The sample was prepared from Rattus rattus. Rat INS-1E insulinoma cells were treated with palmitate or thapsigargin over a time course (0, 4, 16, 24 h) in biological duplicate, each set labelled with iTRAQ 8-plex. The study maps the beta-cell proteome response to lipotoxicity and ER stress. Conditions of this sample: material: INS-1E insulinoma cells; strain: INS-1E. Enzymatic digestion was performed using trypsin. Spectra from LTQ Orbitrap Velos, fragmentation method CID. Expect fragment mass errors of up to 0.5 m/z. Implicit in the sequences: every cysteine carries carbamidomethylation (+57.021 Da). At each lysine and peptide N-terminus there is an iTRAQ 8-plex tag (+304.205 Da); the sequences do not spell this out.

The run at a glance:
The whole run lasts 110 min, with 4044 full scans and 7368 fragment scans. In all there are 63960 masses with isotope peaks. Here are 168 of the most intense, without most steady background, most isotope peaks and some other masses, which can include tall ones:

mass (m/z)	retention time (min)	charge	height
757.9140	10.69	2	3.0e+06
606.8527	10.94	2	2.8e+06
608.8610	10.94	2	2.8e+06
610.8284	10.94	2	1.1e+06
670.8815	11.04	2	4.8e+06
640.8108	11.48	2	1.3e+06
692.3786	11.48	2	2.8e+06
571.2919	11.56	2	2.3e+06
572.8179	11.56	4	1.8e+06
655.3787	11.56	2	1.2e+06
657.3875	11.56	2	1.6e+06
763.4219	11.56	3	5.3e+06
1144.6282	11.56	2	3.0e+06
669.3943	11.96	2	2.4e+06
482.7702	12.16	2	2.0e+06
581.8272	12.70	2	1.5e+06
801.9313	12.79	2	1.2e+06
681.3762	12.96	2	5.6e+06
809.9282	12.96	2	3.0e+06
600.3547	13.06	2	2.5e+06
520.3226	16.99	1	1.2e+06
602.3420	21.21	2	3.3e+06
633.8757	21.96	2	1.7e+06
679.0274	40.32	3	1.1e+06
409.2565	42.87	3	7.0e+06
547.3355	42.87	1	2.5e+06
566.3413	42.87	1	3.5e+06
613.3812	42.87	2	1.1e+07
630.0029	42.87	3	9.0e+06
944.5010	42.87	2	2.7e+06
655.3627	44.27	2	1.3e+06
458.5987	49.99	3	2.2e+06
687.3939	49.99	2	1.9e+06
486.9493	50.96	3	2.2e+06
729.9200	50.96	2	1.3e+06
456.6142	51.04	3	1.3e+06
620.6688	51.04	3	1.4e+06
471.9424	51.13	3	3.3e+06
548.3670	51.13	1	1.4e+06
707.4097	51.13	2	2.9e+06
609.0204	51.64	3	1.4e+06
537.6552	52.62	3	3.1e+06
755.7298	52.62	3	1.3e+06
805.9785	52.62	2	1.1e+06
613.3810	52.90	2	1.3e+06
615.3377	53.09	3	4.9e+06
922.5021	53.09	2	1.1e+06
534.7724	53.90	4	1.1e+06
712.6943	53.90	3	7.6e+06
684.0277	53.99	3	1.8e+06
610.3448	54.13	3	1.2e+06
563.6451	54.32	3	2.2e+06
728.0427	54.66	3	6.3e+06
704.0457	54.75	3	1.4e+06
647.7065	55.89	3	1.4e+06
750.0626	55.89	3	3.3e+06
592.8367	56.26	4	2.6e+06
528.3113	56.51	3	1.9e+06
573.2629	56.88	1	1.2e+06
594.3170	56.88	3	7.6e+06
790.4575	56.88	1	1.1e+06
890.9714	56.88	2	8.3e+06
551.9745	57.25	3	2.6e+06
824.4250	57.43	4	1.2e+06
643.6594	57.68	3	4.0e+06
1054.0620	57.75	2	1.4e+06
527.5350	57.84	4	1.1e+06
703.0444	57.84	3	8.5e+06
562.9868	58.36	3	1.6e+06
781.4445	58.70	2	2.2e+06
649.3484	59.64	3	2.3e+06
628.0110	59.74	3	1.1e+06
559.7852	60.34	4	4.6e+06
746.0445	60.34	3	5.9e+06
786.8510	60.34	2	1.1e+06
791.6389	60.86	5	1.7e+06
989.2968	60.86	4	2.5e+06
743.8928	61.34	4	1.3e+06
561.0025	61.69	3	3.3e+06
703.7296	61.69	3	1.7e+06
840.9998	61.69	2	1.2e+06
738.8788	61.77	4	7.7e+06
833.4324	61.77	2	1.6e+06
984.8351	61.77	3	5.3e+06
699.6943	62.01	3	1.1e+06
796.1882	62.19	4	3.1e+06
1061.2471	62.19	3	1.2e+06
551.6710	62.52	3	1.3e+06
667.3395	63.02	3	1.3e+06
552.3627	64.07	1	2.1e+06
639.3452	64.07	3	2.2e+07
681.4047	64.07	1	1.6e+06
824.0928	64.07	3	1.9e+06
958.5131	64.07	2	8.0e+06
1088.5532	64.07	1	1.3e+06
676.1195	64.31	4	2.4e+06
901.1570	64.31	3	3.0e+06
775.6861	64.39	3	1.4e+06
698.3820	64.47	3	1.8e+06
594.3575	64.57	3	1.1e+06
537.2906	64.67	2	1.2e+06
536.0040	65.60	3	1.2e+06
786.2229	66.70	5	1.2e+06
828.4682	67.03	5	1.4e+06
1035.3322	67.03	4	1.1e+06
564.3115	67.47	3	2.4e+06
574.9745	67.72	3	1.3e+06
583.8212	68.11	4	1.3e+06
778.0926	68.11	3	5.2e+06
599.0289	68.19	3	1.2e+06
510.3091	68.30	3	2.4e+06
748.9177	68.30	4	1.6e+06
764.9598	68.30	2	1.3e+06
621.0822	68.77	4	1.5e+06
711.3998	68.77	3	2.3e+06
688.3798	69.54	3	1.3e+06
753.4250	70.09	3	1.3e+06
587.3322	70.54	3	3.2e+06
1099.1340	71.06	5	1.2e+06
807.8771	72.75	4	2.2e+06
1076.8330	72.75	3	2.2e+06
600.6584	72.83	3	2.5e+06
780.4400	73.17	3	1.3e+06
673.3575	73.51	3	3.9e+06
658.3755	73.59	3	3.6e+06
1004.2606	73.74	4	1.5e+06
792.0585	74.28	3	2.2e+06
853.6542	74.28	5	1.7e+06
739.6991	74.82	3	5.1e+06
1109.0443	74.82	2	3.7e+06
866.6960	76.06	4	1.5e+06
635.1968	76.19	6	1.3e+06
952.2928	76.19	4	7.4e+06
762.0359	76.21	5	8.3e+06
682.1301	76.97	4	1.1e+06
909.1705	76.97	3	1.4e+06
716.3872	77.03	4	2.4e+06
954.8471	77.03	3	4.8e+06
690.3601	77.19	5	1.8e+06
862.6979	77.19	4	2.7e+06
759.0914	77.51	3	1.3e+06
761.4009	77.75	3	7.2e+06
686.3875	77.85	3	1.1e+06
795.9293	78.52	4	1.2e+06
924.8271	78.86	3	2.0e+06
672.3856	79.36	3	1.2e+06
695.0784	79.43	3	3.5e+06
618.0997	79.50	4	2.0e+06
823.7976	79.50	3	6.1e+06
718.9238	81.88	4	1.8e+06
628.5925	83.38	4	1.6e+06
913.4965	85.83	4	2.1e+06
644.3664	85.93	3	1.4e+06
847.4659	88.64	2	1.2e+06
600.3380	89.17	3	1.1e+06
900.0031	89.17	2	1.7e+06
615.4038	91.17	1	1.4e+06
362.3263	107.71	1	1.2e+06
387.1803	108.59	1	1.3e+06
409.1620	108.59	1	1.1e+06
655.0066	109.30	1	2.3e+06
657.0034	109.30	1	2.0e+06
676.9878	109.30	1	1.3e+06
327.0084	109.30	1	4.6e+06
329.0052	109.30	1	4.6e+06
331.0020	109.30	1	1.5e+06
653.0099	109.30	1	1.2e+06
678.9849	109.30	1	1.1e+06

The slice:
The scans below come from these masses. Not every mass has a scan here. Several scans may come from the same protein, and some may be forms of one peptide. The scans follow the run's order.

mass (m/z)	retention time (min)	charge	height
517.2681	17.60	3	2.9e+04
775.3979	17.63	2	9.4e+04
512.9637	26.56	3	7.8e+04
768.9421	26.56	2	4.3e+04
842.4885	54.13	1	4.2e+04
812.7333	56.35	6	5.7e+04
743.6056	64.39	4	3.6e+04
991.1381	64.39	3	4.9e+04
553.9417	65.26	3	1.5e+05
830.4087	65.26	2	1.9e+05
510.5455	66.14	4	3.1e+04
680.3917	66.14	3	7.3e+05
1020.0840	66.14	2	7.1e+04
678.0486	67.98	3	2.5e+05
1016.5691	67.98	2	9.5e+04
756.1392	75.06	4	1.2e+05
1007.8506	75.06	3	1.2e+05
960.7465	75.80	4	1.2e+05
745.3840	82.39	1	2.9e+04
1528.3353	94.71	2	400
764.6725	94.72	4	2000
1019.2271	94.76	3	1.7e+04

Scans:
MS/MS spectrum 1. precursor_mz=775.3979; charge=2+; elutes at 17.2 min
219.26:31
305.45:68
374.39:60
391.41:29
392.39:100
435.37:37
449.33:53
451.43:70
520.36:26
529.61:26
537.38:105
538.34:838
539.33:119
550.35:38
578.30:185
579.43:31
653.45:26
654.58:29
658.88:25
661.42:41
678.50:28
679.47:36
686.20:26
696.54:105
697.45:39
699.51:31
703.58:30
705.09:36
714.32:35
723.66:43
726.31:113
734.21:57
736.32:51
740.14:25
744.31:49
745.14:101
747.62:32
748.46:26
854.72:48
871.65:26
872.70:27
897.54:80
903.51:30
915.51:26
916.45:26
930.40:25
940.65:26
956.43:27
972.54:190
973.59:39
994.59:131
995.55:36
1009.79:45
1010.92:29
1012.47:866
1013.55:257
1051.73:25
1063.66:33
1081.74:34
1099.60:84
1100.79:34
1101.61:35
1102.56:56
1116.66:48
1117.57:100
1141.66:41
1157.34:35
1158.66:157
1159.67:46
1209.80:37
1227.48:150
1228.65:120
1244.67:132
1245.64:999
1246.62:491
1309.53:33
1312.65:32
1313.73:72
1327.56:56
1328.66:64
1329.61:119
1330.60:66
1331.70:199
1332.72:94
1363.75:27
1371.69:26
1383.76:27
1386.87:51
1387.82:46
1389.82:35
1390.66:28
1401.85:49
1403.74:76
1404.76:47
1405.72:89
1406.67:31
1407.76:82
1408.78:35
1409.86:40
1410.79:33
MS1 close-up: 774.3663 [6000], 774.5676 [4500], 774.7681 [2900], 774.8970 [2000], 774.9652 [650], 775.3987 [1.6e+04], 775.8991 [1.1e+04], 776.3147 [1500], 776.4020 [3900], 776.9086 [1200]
Putative IDs:
- SGETW[Dioxidation]DSK, 90%
Interpreted peaks: b1 at 392.39, b2 at 449.33, y1 at 451.43, y2-H2O at 520.36, y2 at 538.34, y2 iso1 at 539.33, a3 at 550.35, b3 at 578.30, b3 iso1 at 579.43, y3 at 653.45, b4-H2O at 661.42, b4 at 679.47, b5 at 897.54, y5 at 972.54, y5 iso1 at 973.59, b6-H2O at 994.59, b6-H2O iso1 at 995.55, b6 at 1012.47, b6 iso1 at 1013.55, b7 at 1099.60, b7 iso1 at 1100.79, y6 at 1101.61, y7-NH3 at 1141.66, y7 at 1158.66, y7 iso1 at 1159.67

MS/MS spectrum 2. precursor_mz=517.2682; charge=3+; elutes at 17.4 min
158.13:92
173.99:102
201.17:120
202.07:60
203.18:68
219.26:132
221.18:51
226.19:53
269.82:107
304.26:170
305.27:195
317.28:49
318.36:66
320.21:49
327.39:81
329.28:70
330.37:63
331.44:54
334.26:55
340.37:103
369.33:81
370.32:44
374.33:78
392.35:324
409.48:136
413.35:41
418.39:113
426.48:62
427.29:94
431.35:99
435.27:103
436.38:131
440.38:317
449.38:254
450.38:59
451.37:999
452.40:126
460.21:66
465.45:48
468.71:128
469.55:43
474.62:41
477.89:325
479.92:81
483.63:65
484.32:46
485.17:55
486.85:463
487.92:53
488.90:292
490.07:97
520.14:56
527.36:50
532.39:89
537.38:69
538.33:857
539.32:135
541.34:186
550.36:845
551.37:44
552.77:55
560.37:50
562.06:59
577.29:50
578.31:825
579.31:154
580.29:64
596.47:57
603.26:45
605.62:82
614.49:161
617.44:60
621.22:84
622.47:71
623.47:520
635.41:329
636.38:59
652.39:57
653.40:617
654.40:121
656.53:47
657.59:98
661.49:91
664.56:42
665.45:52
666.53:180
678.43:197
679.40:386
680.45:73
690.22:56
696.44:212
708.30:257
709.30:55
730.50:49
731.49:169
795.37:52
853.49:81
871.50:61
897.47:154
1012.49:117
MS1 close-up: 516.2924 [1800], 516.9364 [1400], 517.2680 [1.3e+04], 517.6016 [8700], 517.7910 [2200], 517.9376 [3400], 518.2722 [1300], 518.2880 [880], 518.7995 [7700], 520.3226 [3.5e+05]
Same neutral mass as scan 1, in a different charge state and at about the same time. The peaks in common include that scan's b1, b3, b4, b5, b6, y1, y2 and y3.
Putative IDs:
- SGETW[Dioxidation]DSK, 90%
Interpreted peaks: y2(2+) at 269.82, y3(2+) at 327.39, b4(2+) at 340.37, b1 at 392.35, y4-H2O(2+) at 427.29, b2-H2O at 431.35, y4(2+) at 436.38, b5-H2O(2+) at 440.38, b2 or b5(2+) at 449.38, y1 at 451.37, y1 iso1 at 452.40, y5-H2O(2+) at 477.89, y5(2+) at 486.85, y2 at 538.33, y2 iso1 at 539.32, b7-H2O(2+) at 541.34, a3 or b7(2+) at 550.36, b3-H2O at 560.37, b3 at 578.31, b3 iso1 at 579.31, y3-H2O at 635.41, y3 at 653.40, y3 iso1 at 654.40, b4 at 679.40, b4 iso1 at 680.45, y4-H2O at 853.49, y4 at 871.50, b5 at 897.47, b6 at 1012.49

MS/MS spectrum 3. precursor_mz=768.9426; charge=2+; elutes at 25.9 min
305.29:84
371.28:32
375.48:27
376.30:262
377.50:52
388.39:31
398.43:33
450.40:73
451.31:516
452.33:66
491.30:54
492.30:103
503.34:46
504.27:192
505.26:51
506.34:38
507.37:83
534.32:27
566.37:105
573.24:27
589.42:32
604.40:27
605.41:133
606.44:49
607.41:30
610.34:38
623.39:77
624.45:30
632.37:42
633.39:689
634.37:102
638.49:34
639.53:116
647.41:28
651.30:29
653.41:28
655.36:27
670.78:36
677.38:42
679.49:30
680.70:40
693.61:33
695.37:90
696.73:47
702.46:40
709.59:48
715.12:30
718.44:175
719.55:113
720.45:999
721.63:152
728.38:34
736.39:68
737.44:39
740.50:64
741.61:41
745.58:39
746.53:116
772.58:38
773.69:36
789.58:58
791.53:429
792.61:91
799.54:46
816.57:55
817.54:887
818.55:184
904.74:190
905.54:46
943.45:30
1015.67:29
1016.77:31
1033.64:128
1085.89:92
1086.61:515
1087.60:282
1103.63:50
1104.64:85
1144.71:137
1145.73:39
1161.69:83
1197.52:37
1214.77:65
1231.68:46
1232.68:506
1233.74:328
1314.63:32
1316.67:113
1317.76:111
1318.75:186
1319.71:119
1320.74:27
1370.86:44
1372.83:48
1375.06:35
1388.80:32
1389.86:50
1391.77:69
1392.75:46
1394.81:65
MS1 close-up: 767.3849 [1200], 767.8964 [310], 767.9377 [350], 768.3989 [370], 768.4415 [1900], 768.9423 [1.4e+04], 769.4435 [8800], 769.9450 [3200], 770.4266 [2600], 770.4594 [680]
Putative IDs:
- AQEIAPGDK, 99%
Interpreted peaks: b1 at 376.30, y1 at 451.31, y1 iso1 at 452.33, b2 at 504.27, b2 iso1 at 505.26, y2 at 566.37, a3 or y3-H2O at 605.41, y3 at 623.39, y3 iso1 at 624.45, b3 at 633.39, b3 iso1 at 634.37, y4-H2O at 702.46, a4 at 718.44, y4 at 720.45, y4 iso1 at 721.63, b4-H2O at 728.38, b4 at 746.53, y5 at 791.53, y5 iso1 at 792.61, b5-H2O at 799.54, b5 at 817.54, b5 iso1 at 818.55, y6 at 904.74, y6 iso1 at 905.54, y7-H2O at 1015.67, y7 at 1033.64, b8 at 1086.61, b8 iso1 at 1087.60, y8-NH3 at 1144.71, y8-NH3 iso1 at 1145.73, y8 at 1161.69

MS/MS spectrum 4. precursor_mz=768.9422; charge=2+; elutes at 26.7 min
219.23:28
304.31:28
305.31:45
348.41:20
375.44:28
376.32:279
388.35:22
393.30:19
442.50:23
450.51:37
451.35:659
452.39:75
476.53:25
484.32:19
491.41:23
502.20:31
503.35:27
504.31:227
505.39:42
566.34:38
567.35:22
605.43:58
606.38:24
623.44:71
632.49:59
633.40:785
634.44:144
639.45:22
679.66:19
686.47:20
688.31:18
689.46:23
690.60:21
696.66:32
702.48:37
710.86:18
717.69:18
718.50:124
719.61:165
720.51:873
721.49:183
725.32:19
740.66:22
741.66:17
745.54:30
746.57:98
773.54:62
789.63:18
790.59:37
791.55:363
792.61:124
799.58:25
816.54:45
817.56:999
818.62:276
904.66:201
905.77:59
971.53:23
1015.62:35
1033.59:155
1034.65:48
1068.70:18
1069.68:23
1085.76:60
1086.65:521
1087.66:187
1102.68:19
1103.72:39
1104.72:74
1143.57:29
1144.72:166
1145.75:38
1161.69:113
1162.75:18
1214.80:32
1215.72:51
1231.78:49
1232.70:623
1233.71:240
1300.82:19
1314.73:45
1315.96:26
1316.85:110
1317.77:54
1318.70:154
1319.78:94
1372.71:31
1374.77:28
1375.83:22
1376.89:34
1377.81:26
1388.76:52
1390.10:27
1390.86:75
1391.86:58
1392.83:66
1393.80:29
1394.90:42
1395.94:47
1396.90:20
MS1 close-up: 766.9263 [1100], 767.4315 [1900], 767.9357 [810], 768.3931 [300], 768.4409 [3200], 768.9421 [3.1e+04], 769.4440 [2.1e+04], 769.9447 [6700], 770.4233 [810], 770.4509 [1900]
Same precursor as scan 3. Shared peaks include that scan's y1, y2, y3, y4, y5, y6, y7 and y8.
Putative IDs:
- AQEIAPGDK, 99%
Interpreted peaks: a1 at 348.41, b1 at 376.32, y1 at 451.35, y1 iso1 at 452.39, b2 at 504.31, b2 iso1 at 505.39, y2 at 566.34, y3 at 623.44, b3 at 633.40, b3 iso1 at 634.44, y4-H2O at 702.48, a4 at 718.50, y4 at 720.51, y4 iso1 at 721.49, b4 at 746.57, y5-H2O at 773.54, y5 at 791.55, y5 iso1 at 792.61, b5-H2O at 799.58, b5 at 817.56, b5 iso1 at 818.62, y6 at 904.66, y6 iso1 at 905.77, b7 at 971.53, y7-H2O at 1015.62, y7 at 1033.59, y7 iso1 at 1034.65, b8-H2O at 1068.70, b8-NH3 at 1069.68, b8 at 1086.65, b8 iso1 at 1087.66, y8-NH3 at 1144.72, y8-NH3 iso1 at 1145.75, y8 at 1161.69, y8 iso1 at 1162.75

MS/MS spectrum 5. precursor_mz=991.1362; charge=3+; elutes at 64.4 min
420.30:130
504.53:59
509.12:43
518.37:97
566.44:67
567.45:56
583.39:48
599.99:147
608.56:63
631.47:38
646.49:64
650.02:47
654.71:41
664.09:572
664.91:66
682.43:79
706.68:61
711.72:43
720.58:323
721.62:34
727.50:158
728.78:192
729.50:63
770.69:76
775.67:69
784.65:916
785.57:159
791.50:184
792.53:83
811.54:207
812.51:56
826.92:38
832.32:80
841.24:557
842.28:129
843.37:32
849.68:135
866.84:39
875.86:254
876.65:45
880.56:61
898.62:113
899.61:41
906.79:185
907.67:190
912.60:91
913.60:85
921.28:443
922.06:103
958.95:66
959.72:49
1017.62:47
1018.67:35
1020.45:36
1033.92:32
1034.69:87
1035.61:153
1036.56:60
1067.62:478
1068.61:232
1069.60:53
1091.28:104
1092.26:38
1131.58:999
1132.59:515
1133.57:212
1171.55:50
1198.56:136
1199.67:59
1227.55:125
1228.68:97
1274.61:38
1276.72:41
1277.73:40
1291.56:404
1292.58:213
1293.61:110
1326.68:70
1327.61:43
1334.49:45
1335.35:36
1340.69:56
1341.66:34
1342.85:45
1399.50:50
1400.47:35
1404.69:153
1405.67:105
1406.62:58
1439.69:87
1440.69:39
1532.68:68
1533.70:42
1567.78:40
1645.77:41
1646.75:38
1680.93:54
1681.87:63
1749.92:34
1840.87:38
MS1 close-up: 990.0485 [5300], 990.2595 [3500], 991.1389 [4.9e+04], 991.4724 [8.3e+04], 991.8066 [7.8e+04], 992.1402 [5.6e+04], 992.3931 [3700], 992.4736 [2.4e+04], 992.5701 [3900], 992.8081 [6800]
Putative IDs:
- DYVESHYQLQLCPGADCPM[Oxidation]VIR, 99%
Interpreted peaks: b1 at 420.30, b6(2+) at 518.37, b2 at 583.39, b7(2+) at 599.99, y5 at 631.47, y11(2+) at 646.49, b8(2+) at 664.09, b3 at 682.43, b9(2+) at 720.58, b10(2+) at 784.65, y6 at 791.50, y6 iso1 at 792.53, b4 at 811.54, b4 iso1 at 812.51, b11(2+) at 841.24, b5-H2O at 880.56, b5 at 898.62, b5 iso1 at 899.61, b12(2+) at 921.28, y9 at 1034.69, b6 at 1035.61, b6 iso1 at 1036.56, b16(2+) at 1091.28, y10 at 1131.58, y10 iso1 at 1132.59, b7 at 1198.56, b7 iso1 at 1199.67, y11-NH3 at 1274.61, y21(2+) at 1276.72, y11 at 1291.56, y11 iso1 at 1292.58, b8 at 1326.68, b8 iso1 at 1327.61, b20(2+) at 1342.85, y12 at 1404.69, y12 iso1 at 1405.67, b9 at 1439.69, b9 iso1 at 1440.69, y13 at 1532.68, y13 iso1 at 1533.70, b10 at 1567.78, y14 at 1645.77, y14 iso1 at 1646.75, b11 at 1680.93, b11 iso1 at 1681.87, b12 at 1840.87

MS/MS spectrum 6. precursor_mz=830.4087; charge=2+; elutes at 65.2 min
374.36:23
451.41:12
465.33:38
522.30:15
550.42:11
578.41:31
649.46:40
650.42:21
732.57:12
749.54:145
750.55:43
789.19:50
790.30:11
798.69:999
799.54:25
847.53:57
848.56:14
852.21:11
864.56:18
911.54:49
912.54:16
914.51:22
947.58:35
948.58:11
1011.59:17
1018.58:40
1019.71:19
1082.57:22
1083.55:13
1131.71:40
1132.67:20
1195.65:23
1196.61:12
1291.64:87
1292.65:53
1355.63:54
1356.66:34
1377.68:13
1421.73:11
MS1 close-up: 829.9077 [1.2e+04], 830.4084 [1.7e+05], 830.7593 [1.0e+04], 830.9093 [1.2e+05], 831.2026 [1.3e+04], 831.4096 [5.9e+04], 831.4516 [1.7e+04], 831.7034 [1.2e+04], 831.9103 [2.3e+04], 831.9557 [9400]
Putative IDs:
- CLAM[Oxidation]DVQAFER, 99%
Interpreted peaks: y3 at 451.41, b1 at 465.33, a2 at 550.42, b2 at 578.41, b3 at 649.46, y6 at 749.54, y6 iso1 at 750.55, y7-NH3 at 847.53, y7-NH3 iso1 at 848.56, b5 at 911.54, b5 iso1 at 912.54, y9 at 1082.57, y9 iso1 at 1083.55, y10 at 1195.65, y10 iso1 at 1196.61

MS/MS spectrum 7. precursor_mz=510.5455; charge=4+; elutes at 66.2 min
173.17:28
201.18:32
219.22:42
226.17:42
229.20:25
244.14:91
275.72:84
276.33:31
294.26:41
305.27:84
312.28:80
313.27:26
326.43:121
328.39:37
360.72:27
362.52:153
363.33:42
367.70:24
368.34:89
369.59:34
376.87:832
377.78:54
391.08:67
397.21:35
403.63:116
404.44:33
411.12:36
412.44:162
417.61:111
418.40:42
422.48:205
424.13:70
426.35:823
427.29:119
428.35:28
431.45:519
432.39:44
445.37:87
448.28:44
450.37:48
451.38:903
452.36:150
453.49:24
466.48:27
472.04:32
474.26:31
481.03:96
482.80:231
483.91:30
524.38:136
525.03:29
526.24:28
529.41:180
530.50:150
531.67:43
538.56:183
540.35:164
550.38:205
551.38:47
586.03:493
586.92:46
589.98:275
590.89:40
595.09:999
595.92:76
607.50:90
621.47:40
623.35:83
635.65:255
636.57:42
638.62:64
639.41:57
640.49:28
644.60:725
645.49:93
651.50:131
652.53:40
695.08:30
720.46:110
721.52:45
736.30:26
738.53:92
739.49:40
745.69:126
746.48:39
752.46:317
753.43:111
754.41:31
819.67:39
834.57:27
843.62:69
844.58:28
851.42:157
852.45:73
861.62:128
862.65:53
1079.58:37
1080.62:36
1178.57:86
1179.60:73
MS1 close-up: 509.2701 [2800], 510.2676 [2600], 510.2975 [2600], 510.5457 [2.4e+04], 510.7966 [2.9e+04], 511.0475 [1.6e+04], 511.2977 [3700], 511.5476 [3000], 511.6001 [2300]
Putative IDs:
- GM[Oxidation]NEVLDVPLTVK, 99%
Interpreted peaks: y2(2+) at 275.72, y3(2+) at 326.43, b4(2+) at 376.87, b5(2+) at 426.35, y5(2+) at 431.45, y1 at 451.38, y1 iso1 at 452.36, y6(2+) at 481.03, b6(2+) at 482.80, y7-H2O(2+) at 529.41, y7(2+) at 538.56, b7(2+) at 540.35, y2 at 550.38, y2 iso1 at 551.38, y8-H2O(2+) at 586.03, b8(2+) at 589.98, y8(2+) at 595.09, b3 at 623.35, y9-H2O(2+) at 635.65, y9(2+) at 644.60, y3 at 651.50, y3 iso1 at 652.53, b11(2+) at 745.69, b4 at 752.46, b4 iso1 at 753.43, y5-H2O at 843.62, b5 at 851.42, b5 iso1 at 852.45, y5 at 861.62, y5 iso1 at 862.65, b7 at 1079.58, b8 at 1178.57, b8 iso1 at 1179.60

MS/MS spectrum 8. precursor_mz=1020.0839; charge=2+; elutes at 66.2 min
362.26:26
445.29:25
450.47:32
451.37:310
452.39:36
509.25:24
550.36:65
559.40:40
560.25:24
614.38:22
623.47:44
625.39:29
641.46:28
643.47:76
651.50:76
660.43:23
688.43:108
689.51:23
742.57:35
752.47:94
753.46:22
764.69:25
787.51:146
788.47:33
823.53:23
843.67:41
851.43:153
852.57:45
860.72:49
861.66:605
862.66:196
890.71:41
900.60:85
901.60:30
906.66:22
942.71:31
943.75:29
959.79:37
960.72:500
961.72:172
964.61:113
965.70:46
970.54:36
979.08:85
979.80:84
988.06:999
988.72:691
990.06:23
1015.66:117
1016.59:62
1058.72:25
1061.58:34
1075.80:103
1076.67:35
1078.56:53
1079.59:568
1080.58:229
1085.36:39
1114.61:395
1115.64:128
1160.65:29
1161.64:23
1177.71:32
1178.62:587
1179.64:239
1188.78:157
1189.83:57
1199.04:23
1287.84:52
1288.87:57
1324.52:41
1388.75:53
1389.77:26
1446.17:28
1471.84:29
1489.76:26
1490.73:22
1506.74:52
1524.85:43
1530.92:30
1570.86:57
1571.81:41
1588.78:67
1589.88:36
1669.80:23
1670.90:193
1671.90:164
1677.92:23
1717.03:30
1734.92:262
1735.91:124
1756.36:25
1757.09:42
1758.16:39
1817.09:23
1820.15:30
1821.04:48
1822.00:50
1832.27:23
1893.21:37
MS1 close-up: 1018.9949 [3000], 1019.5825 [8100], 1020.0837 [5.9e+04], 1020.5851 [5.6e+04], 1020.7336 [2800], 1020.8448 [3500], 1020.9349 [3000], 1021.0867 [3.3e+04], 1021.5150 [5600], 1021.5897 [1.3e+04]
Same neutral mass as scan 7, at another charge and at about the same time. Recurring here: that scan's b4, b5, b7, b8, y1, y2, y3 and y5.
Putative IDs:
- GM[Oxidation]NEVLDVPLTVK, 99%
Interpreted peaks: b1 at 362.26, y1 at 451.37, y1 iso1 at 452.39, b2 at 509.25, y2 at 550.36, b3 at 623.47, y3 at 651.50, b4 at 752.47, b4 iso1 at 753.46, y4 at 764.69, a5 at 823.53, y5-H2O at 843.67, b5 at 851.43, b5 iso1 at 852.57, y5 at 861.66, y5 iso1 at 862.66, y6-H2O at 942.71, y6 at 960.72, y6 iso1 at 961.72, b6 at 964.61, b6 iso1 at 965.70, y7-NH3 at 1058.72, b7-H2O at 1061.58, y7 at 1075.80, y7 iso1 at 1076.67, b7 at 1079.59, b7 iso1 at 1080.58, b8-H2O at 1160.65, b8 at 1178.62, b8 iso1 at 1179.64, y8 at 1188.78, y8 iso1 at 1189.83, y9 at 1287.84, b10 at 1388.75, b10 iso1 at 1389.77, b11-H2O at 1471.84, b11 at 1489.76, b11 iso1 at 1490.73, y11 at 1530.92, b12-H2O at 1570.86, b12 at 1588.78, b12 iso1 at 1589.88, y12 at 1677.92

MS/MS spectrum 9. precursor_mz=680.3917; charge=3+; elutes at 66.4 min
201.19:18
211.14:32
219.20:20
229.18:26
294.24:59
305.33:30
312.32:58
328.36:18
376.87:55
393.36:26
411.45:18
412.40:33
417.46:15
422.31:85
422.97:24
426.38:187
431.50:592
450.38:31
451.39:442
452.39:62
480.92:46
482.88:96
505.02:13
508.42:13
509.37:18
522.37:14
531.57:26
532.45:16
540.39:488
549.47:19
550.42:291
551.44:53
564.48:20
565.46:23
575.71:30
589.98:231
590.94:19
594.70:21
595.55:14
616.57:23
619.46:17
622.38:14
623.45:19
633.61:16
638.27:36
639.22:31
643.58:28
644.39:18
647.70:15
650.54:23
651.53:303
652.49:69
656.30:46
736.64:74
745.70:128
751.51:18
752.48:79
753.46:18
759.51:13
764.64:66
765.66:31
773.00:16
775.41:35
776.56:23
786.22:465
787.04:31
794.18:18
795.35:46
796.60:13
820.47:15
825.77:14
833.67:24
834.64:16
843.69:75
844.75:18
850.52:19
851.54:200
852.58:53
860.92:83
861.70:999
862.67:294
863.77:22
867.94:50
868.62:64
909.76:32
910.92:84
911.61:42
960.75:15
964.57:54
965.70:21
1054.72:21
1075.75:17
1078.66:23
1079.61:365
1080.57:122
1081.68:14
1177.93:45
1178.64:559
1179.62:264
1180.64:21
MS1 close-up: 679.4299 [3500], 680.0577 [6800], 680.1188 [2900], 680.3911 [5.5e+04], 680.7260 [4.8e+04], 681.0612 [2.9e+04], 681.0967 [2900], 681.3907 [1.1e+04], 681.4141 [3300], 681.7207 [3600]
The same neutral mass as scan 8, at another charge and at about the same time. Shared peaks include that scan's b8, y1, y2, y3, y4, y5, y6 and y7.
Putative IDs:
- GM[Oxidation]NEVLDVPLTVK, 99%
Interpreted peaks: b5(2+) at 426.38, y5(2+) at 431.50, y1 at 451.39, y1 iso1 at 452.39, y6(2+) at 480.92, b6(2+) at 482.88, b7(2+) at 540.39, y2 at 550.42, y2 iso1 at 551.44, b8(2+) at 589.98, y3 at 651.53, y3 iso1 at 652.49, b11(2+) at 745.70, b4 at 752.48, b4 iso1 at 753.46, y4 at 764.64, y4 iso1 at 765.66, b12-H2O(2+) at 786.22, y5-H2O at 843.69, y5-H2O iso1 at 844.75, b5 at 851.54, b5 iso1 at 852.58, y5 at 861.70, y5 iso1 at 862.67, y6 at 960.75, b6 at 964.57, b6 iso1 at 965.70, y7 at 1075.75, b7 at 1079.61, b7 iso1 at 1080.57, b8 at 1178.64, b8 iso1 at 1179.62

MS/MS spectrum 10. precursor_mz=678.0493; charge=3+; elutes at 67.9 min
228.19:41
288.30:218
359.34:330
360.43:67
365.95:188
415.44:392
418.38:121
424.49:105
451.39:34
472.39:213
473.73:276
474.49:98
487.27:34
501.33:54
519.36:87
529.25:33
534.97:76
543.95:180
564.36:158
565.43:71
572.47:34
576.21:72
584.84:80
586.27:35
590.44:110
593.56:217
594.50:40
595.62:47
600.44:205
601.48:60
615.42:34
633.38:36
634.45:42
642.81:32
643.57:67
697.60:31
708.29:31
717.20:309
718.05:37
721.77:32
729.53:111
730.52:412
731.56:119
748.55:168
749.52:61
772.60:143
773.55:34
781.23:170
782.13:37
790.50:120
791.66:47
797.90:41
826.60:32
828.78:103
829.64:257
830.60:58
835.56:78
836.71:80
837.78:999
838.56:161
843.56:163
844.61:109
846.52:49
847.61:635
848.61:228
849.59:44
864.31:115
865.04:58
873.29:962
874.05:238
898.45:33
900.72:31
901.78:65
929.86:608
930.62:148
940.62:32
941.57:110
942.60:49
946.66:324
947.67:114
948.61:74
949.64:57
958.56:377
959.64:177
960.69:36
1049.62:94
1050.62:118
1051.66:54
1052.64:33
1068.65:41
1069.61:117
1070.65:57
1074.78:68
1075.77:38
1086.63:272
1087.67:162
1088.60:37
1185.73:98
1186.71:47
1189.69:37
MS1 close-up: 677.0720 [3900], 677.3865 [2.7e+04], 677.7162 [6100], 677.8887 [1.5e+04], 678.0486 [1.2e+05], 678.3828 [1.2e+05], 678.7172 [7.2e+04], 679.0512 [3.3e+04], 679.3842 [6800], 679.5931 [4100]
Putative IDs:
- LTAASVVQDNEQLALR, 99%
Interpreted peaks: y2 at 288.30, y3 at 359.34, y3 iso1 at 360.43, b1 at 418.38, b6(2+) at 424.49, y4 at 472.39, b2 at 519.36, y9(2+) at 543.95, b3-H2O at 572.47, b3 at 590.44, y10(2+) at 593.56, y5 at 600.44, y5 iso1 at 601.48, b11(2+) at 717.20, y6 at 729.53, b5-H2O at 730.52, b5-H2O iso1 at 731.56, b5 at 748.55, b5 iso1 at 749.52, b12(2+) at 781.23, b6-H2O at 829.64, b6-H2O iso1 at 830.60, b13(2+) at 837.78, y7 at 843.56, y7 iso1 at 844.61, b6 at 847.61, b6 iso1 at 848.61, b14(2+) at 873.29, b15(2+) at 929.86, y8-NH3 at 941.57, y8-NH3 iso1 at 942.60, b7 at 946.66, b7 iso1 at 947.67, y8 at 958.56, y8 iso1 at 959.64, y9-H2O at 1068.65, y9-NH3 at 1069.61, y9-NH3 iso1 at 1070.65, b8 at 1074.78, b8 iso1 at 1075.77, y9 at 1086.63, y9 iso1 at 1087.67, y10 at 1185.73, y10 iso1 at 1186.71, b9 at 1189.69

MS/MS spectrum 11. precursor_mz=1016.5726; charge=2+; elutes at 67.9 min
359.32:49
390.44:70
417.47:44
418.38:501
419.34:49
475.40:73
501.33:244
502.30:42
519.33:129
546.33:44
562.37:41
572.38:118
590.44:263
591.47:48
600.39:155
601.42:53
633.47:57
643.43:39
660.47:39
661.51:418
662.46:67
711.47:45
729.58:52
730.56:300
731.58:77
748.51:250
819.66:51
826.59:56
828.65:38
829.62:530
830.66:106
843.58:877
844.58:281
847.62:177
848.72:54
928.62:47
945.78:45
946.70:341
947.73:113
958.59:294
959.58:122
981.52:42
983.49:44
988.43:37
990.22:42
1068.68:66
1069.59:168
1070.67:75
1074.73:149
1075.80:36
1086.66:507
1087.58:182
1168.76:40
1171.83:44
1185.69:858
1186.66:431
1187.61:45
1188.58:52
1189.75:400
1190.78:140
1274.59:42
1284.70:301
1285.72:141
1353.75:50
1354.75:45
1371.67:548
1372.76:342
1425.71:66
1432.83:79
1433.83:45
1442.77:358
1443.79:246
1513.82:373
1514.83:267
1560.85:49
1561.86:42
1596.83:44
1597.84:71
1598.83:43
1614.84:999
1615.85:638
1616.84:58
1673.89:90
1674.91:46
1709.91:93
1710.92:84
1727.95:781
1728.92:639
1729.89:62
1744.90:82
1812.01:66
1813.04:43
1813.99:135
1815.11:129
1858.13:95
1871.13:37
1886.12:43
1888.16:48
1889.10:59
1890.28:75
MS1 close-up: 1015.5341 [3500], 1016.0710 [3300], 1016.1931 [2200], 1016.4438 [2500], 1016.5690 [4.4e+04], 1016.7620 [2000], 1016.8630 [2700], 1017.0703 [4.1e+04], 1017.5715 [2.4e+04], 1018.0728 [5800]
Same neutral mass as scan 10, in a different charge state and at about the same time. Shared peaks include scan 10's b9, y3, y5, y6, y7, y8, y9 and y10.
Putative IDs:
- LTAASVVQDNEQLALR, 99%
Interpreted peaks: y3 at 359.32, a1 at 390.44, b1 at 418.38, b1 iso1 at 419.34, b2-H2O at 501.33, b2-H2O iso1 at 502.30, b2 at 519.33, a3 at 562.37, b3-H2O at 572.38, b3 at 590.44, b3 iso1 at 591.47, y5 at 600.39, y5 iso1 at 601.42, a4 at 633.47, b4-H2O at 643.43, b4 at 661.51, b4 iso1 at 662.46, y6-H2O at 711.47, y6 at 729.58, b5-H2O at 730.56, b5-H2O iso1 at 731.58, b5 at 748.51, a6 at 819.66, y7-NH3 at 826.59, b6-H2O at 829.62, b6-H2O iso1 at 830.66, y7 at 843.58, y7 iso1 at 844.58, b6 at 847.62, b6 iso1 at 848.72, b7-H2O at 928.62, b7 at 946.70, b7 iso1 at 947.73, y8 at 958.59, y8 iso1 at 959.58, y9-H2O at 1068.68, y9-NH3 at 1069.59, y9-NH3 iso1 at 1070.67, b8 at 1074.73, b8 iso1 at 1075.80, y9 at 1086.66, y9 iso1 at 1087.58, y10-NH3 at 1168.76, b9-H2O at 1171.83, y10 at 1185.69, y10 iso1 at 1186.66, b9 at 1189.75, b9 iso1 at 1190.78, y11 at 1284.70, y11 iso1 at 1285.72, y12-H2O at 1353.75, y12 at 1371.67, y12 iso1 at 1372.76, y13-NH3 at 1425.71, b11 at 1432.83, b11 iso1 at 1433.83, y13 at 1442.77, y13 iso1 at 1443.79, y14 at 1513.82, y14 iso1 at 1514.83, b12 at 1560.85, b12 iso1 at 1561.86, y15-H2O at 1596.83, y15-NH3 at 1597.84, y15-NH3 iso1 at 1598.83, y15 at 1614.84, y15 iso1 at 1615.85, b13 at 1673.89, b13 iso1 at 1674.91, b14-NH3 at 1727.95, b14-NH3 iso1 at 1728.92, b14 at 1744.90, b15 at 1858.13

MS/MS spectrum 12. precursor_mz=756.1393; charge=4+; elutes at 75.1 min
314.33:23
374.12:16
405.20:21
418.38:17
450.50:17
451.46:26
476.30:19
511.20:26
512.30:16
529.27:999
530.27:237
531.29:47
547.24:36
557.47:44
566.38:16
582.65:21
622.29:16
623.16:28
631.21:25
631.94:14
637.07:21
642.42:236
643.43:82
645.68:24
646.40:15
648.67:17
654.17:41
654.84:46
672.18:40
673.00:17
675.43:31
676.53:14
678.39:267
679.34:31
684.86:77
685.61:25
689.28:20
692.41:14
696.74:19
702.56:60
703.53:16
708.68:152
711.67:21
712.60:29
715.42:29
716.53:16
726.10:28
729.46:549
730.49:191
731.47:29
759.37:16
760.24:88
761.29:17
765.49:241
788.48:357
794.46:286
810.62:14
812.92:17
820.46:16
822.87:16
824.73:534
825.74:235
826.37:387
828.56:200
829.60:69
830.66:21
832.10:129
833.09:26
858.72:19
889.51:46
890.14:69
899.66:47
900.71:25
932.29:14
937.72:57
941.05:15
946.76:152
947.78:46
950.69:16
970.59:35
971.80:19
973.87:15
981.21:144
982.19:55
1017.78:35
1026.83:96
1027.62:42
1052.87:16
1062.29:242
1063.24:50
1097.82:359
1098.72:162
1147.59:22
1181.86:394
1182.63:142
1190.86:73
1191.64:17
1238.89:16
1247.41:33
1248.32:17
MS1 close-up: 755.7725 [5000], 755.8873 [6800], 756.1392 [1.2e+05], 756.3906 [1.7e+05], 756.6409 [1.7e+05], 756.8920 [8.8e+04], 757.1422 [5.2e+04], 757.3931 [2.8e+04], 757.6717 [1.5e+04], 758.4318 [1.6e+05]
Putative IDs:
- LQEAPGSFRLDEPFCAAVSIPQER, 99%
Interpreted peaks: y4 at 529.27, y4 iso1 at 530.27, y5 at 642.42, y5 iso1 at 643.43, b3 at 675.43, b3 iso1 at 676.53, y6 at 729.46, y6 iso1 at 730.49, b11(2+) at 760.24, b12(2+) at 824.73, y22(3+) at 826.37, y7 at 828.56, y7 iso1 at 829.60, y8 at 899.66, b14(2+) at 946.76, b15(2+) at 1026.83, b16(2+) at 1062.29, b17(2+) at 1097.82, b19-H2O(2+) at 1181.86, b19(2+) at 1190.86, b20(2+) at 1247.41

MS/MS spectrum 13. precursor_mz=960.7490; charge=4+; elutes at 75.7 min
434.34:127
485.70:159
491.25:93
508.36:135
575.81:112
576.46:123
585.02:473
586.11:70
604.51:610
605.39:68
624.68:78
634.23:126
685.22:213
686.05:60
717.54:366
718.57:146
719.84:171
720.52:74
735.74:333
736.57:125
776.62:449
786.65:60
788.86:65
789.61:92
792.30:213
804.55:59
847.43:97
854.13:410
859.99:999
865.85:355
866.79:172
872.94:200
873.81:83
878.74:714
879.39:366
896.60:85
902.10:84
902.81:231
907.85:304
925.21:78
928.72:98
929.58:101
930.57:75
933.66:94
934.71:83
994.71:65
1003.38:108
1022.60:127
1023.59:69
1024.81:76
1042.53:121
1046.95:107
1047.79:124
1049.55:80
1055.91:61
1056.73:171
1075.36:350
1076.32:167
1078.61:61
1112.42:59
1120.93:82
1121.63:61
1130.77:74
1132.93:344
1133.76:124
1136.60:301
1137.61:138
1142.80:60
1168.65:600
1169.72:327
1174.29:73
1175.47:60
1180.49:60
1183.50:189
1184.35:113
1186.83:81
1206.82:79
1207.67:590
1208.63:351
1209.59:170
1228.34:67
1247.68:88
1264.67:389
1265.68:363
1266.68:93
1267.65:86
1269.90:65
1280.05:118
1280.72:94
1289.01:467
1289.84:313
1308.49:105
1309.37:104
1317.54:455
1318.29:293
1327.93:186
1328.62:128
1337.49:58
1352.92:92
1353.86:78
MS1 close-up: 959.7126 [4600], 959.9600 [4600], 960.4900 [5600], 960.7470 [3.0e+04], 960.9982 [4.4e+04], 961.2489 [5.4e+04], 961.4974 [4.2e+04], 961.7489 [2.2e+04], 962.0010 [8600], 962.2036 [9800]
Putative IDs:
- EGLLSM[Oxidation]ANAGPNTN[Deamidated]GSQFFITTVPTPHLDGK, 60%
Interpreted peaks: b1 or y1-NH3 at 434.34, b2 at 491.25, y2 at 508.36, y8(2+) at 585.02, b3 or b9(2+) at 604.51, b4 at 717.54, b4 iso1 at 718.57, b5 at 804.55, y22(3+) at 878.74, y15(2+) at 1003.38, b7 at 1022.60, b7 iso1 at 1023.59, y16(2+) or b18-H2O(2+) at 1046.95, y17(2+) at 1075.36, y18(2+) at 1132.93, b8 at 1136.60, b8 iso1 at 1137.61, y8 at 1168.65, y8 iso1 at 1169.72, y19-H2O(2+) at 1174.29, b9 at 1207.67, b9 iso1 at 1208.63, b10-NH3 at 1247.68, b10 at 1264.67, b10 iso1 at 1265.68, y21(2+) at 1289.01, y22(2+) at 1317.54, b23-H2O(2+) at 1327.93, y23(2+) at 1352.92

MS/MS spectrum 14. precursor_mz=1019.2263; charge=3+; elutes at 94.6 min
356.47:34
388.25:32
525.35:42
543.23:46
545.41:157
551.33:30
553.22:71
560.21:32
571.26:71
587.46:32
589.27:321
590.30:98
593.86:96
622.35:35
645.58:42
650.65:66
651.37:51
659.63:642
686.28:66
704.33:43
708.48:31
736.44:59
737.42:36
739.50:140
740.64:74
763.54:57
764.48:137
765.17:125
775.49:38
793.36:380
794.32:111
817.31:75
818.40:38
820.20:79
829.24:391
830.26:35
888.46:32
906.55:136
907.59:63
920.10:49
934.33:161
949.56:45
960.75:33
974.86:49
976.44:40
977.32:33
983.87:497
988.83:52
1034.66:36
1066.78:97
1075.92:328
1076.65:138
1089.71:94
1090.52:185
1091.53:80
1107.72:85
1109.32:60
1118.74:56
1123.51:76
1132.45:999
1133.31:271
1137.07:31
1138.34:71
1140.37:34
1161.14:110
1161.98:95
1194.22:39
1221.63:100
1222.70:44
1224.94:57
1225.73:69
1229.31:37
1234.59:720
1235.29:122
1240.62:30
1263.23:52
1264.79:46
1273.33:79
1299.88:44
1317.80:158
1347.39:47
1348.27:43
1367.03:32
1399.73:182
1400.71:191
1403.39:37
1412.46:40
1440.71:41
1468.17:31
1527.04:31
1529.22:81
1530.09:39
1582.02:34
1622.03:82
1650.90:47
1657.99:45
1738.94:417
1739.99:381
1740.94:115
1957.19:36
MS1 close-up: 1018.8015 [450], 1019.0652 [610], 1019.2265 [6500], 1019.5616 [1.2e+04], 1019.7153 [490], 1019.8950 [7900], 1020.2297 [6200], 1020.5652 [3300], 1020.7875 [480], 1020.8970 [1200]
Putative IDs:
- THPVPIGTPIPLEPLVALLGM[Oxidation]PEEGSA, 99%
Interpreted peaks: b2-H2O at 525.35, b2 at 543.23, b8-H2O(2+) at 545.41, y6-H2O at 571.26, y6 at 589.27, y6 iso1 at 590.30, b9-H2O(2+) at 593.86, b3-H2O at 622.35, b10(2+) at 659.63, y7 at 736.44, y7 iso1 at 737.42, b4 at 739.50, b4 iso1 at 740.64, b12(2+) at 764.48, y8 at 793.36, y8 iso1 at 794.32, b13(2+) at 829.24, y9-H2O at 888.46, y9 at 906.55, y9 iso1 at 907.59, b15(2+) at 934.33, b6 at 949.56, b16(2+) at 983.87, b18-H2O(2+) at 1066.78, b18(2+) at 1075.92, b8-H2O at 1089.71, y11 at 1090.52, y11 iso1 at 1091.53, b8 at 1107.72, b19(2+) at 1132.45, b20(2+) at 1161.14, b21(2+) at 1234.59, b10-H2O at 1299.88, b10 at 1317.80, b23(2+) at 1347.39, y14 at 1399.73, y14 iso1 at 1400.71, y17 at 1738.94, y17 iso1 at 1739.99

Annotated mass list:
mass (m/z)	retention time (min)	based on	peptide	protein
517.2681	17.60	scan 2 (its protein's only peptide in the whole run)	SGETW[Dioxidation]DSK	Dpp3 (rests on one peptide)
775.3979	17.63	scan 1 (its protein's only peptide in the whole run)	SGETW[Dioxidation]DSK	Dpp3 (rests on one peptide)
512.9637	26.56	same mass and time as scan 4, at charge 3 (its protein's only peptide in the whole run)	AQEIAPGDK	Ppid (rests on one peptide)
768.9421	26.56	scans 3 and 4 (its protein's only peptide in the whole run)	AQEIAPGDK	Ppid (rests on one peptide)
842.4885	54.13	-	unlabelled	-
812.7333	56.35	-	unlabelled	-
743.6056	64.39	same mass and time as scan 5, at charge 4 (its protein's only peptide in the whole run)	DYVESHYQLQLCPGADCPM[Oxidation]VIR	Arih2 (rests on one peptide)
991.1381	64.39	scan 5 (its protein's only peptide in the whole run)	DYVESHYQLQLCPGADCPM[Oxidation]VIR	Arih2 (rests on one peptide)
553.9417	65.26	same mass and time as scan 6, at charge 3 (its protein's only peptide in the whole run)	CLAM[Oxidation]DVQAFER	Prkar2b (rests on one peptide)
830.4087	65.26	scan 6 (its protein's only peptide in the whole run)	CLAM[Oxidation]DVQAFER	Prkar2b (rests on one peptide)
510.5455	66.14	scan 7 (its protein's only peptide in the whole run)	GM[Oxidation]NEVLDVPLTVK	Dus3l (rests on one peptide)
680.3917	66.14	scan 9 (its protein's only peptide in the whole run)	GM[Oxidation]NEVLDVPLTVK	Dus3l (rests on one peptide)
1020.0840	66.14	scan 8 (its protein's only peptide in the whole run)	GM[Oxidation]NEVLDVPLTVK	Dus3l (rests on one peptide)
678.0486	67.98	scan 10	LTAASVVQDNEQLALR	Vwa5b2
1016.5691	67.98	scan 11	LTAASVVQDNEQLALR	Vwa5b2
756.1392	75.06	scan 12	LQEAPGSFRLDEPFCAAVSIPQER	Vwa5b2
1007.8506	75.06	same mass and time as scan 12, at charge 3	LQEAPGSFRLDEPFCAAVSIPQER	Vwa5b2
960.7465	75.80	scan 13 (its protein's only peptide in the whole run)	EGLLSM[Oxidation]ANAGPNTN[Deamidated]GSQFFITTVPTPHLDGK (uncertain)	Ppid, if the peptide is right (rests on one peptide)
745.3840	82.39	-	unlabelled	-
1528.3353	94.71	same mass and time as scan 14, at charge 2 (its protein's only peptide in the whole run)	THPVPIGTPIPLEPLVALLGM[Oxidation]PEEGSA	Zfp668 (rests on one peptide)
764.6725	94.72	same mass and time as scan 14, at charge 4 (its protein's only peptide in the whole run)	THPVPIGTPIPLEPLVALLGM[Oxidation]PEEGSA	Zfp668 (rests on one peptide)
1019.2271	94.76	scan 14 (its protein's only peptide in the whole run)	THPVPIGTPIPLEPLVALLGM[Oxidation]PEEGSA	Zfp668 (rests on one peptide)

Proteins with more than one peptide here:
- Scans 10, 11 and 12: 2 peptides of von Willebrand factor A domain containing 5B2 (Vwa5b2, D4A7U5, Rattus norvegicus). These scans cover residues 892-907 and 1069-1092 of its 1248 residues.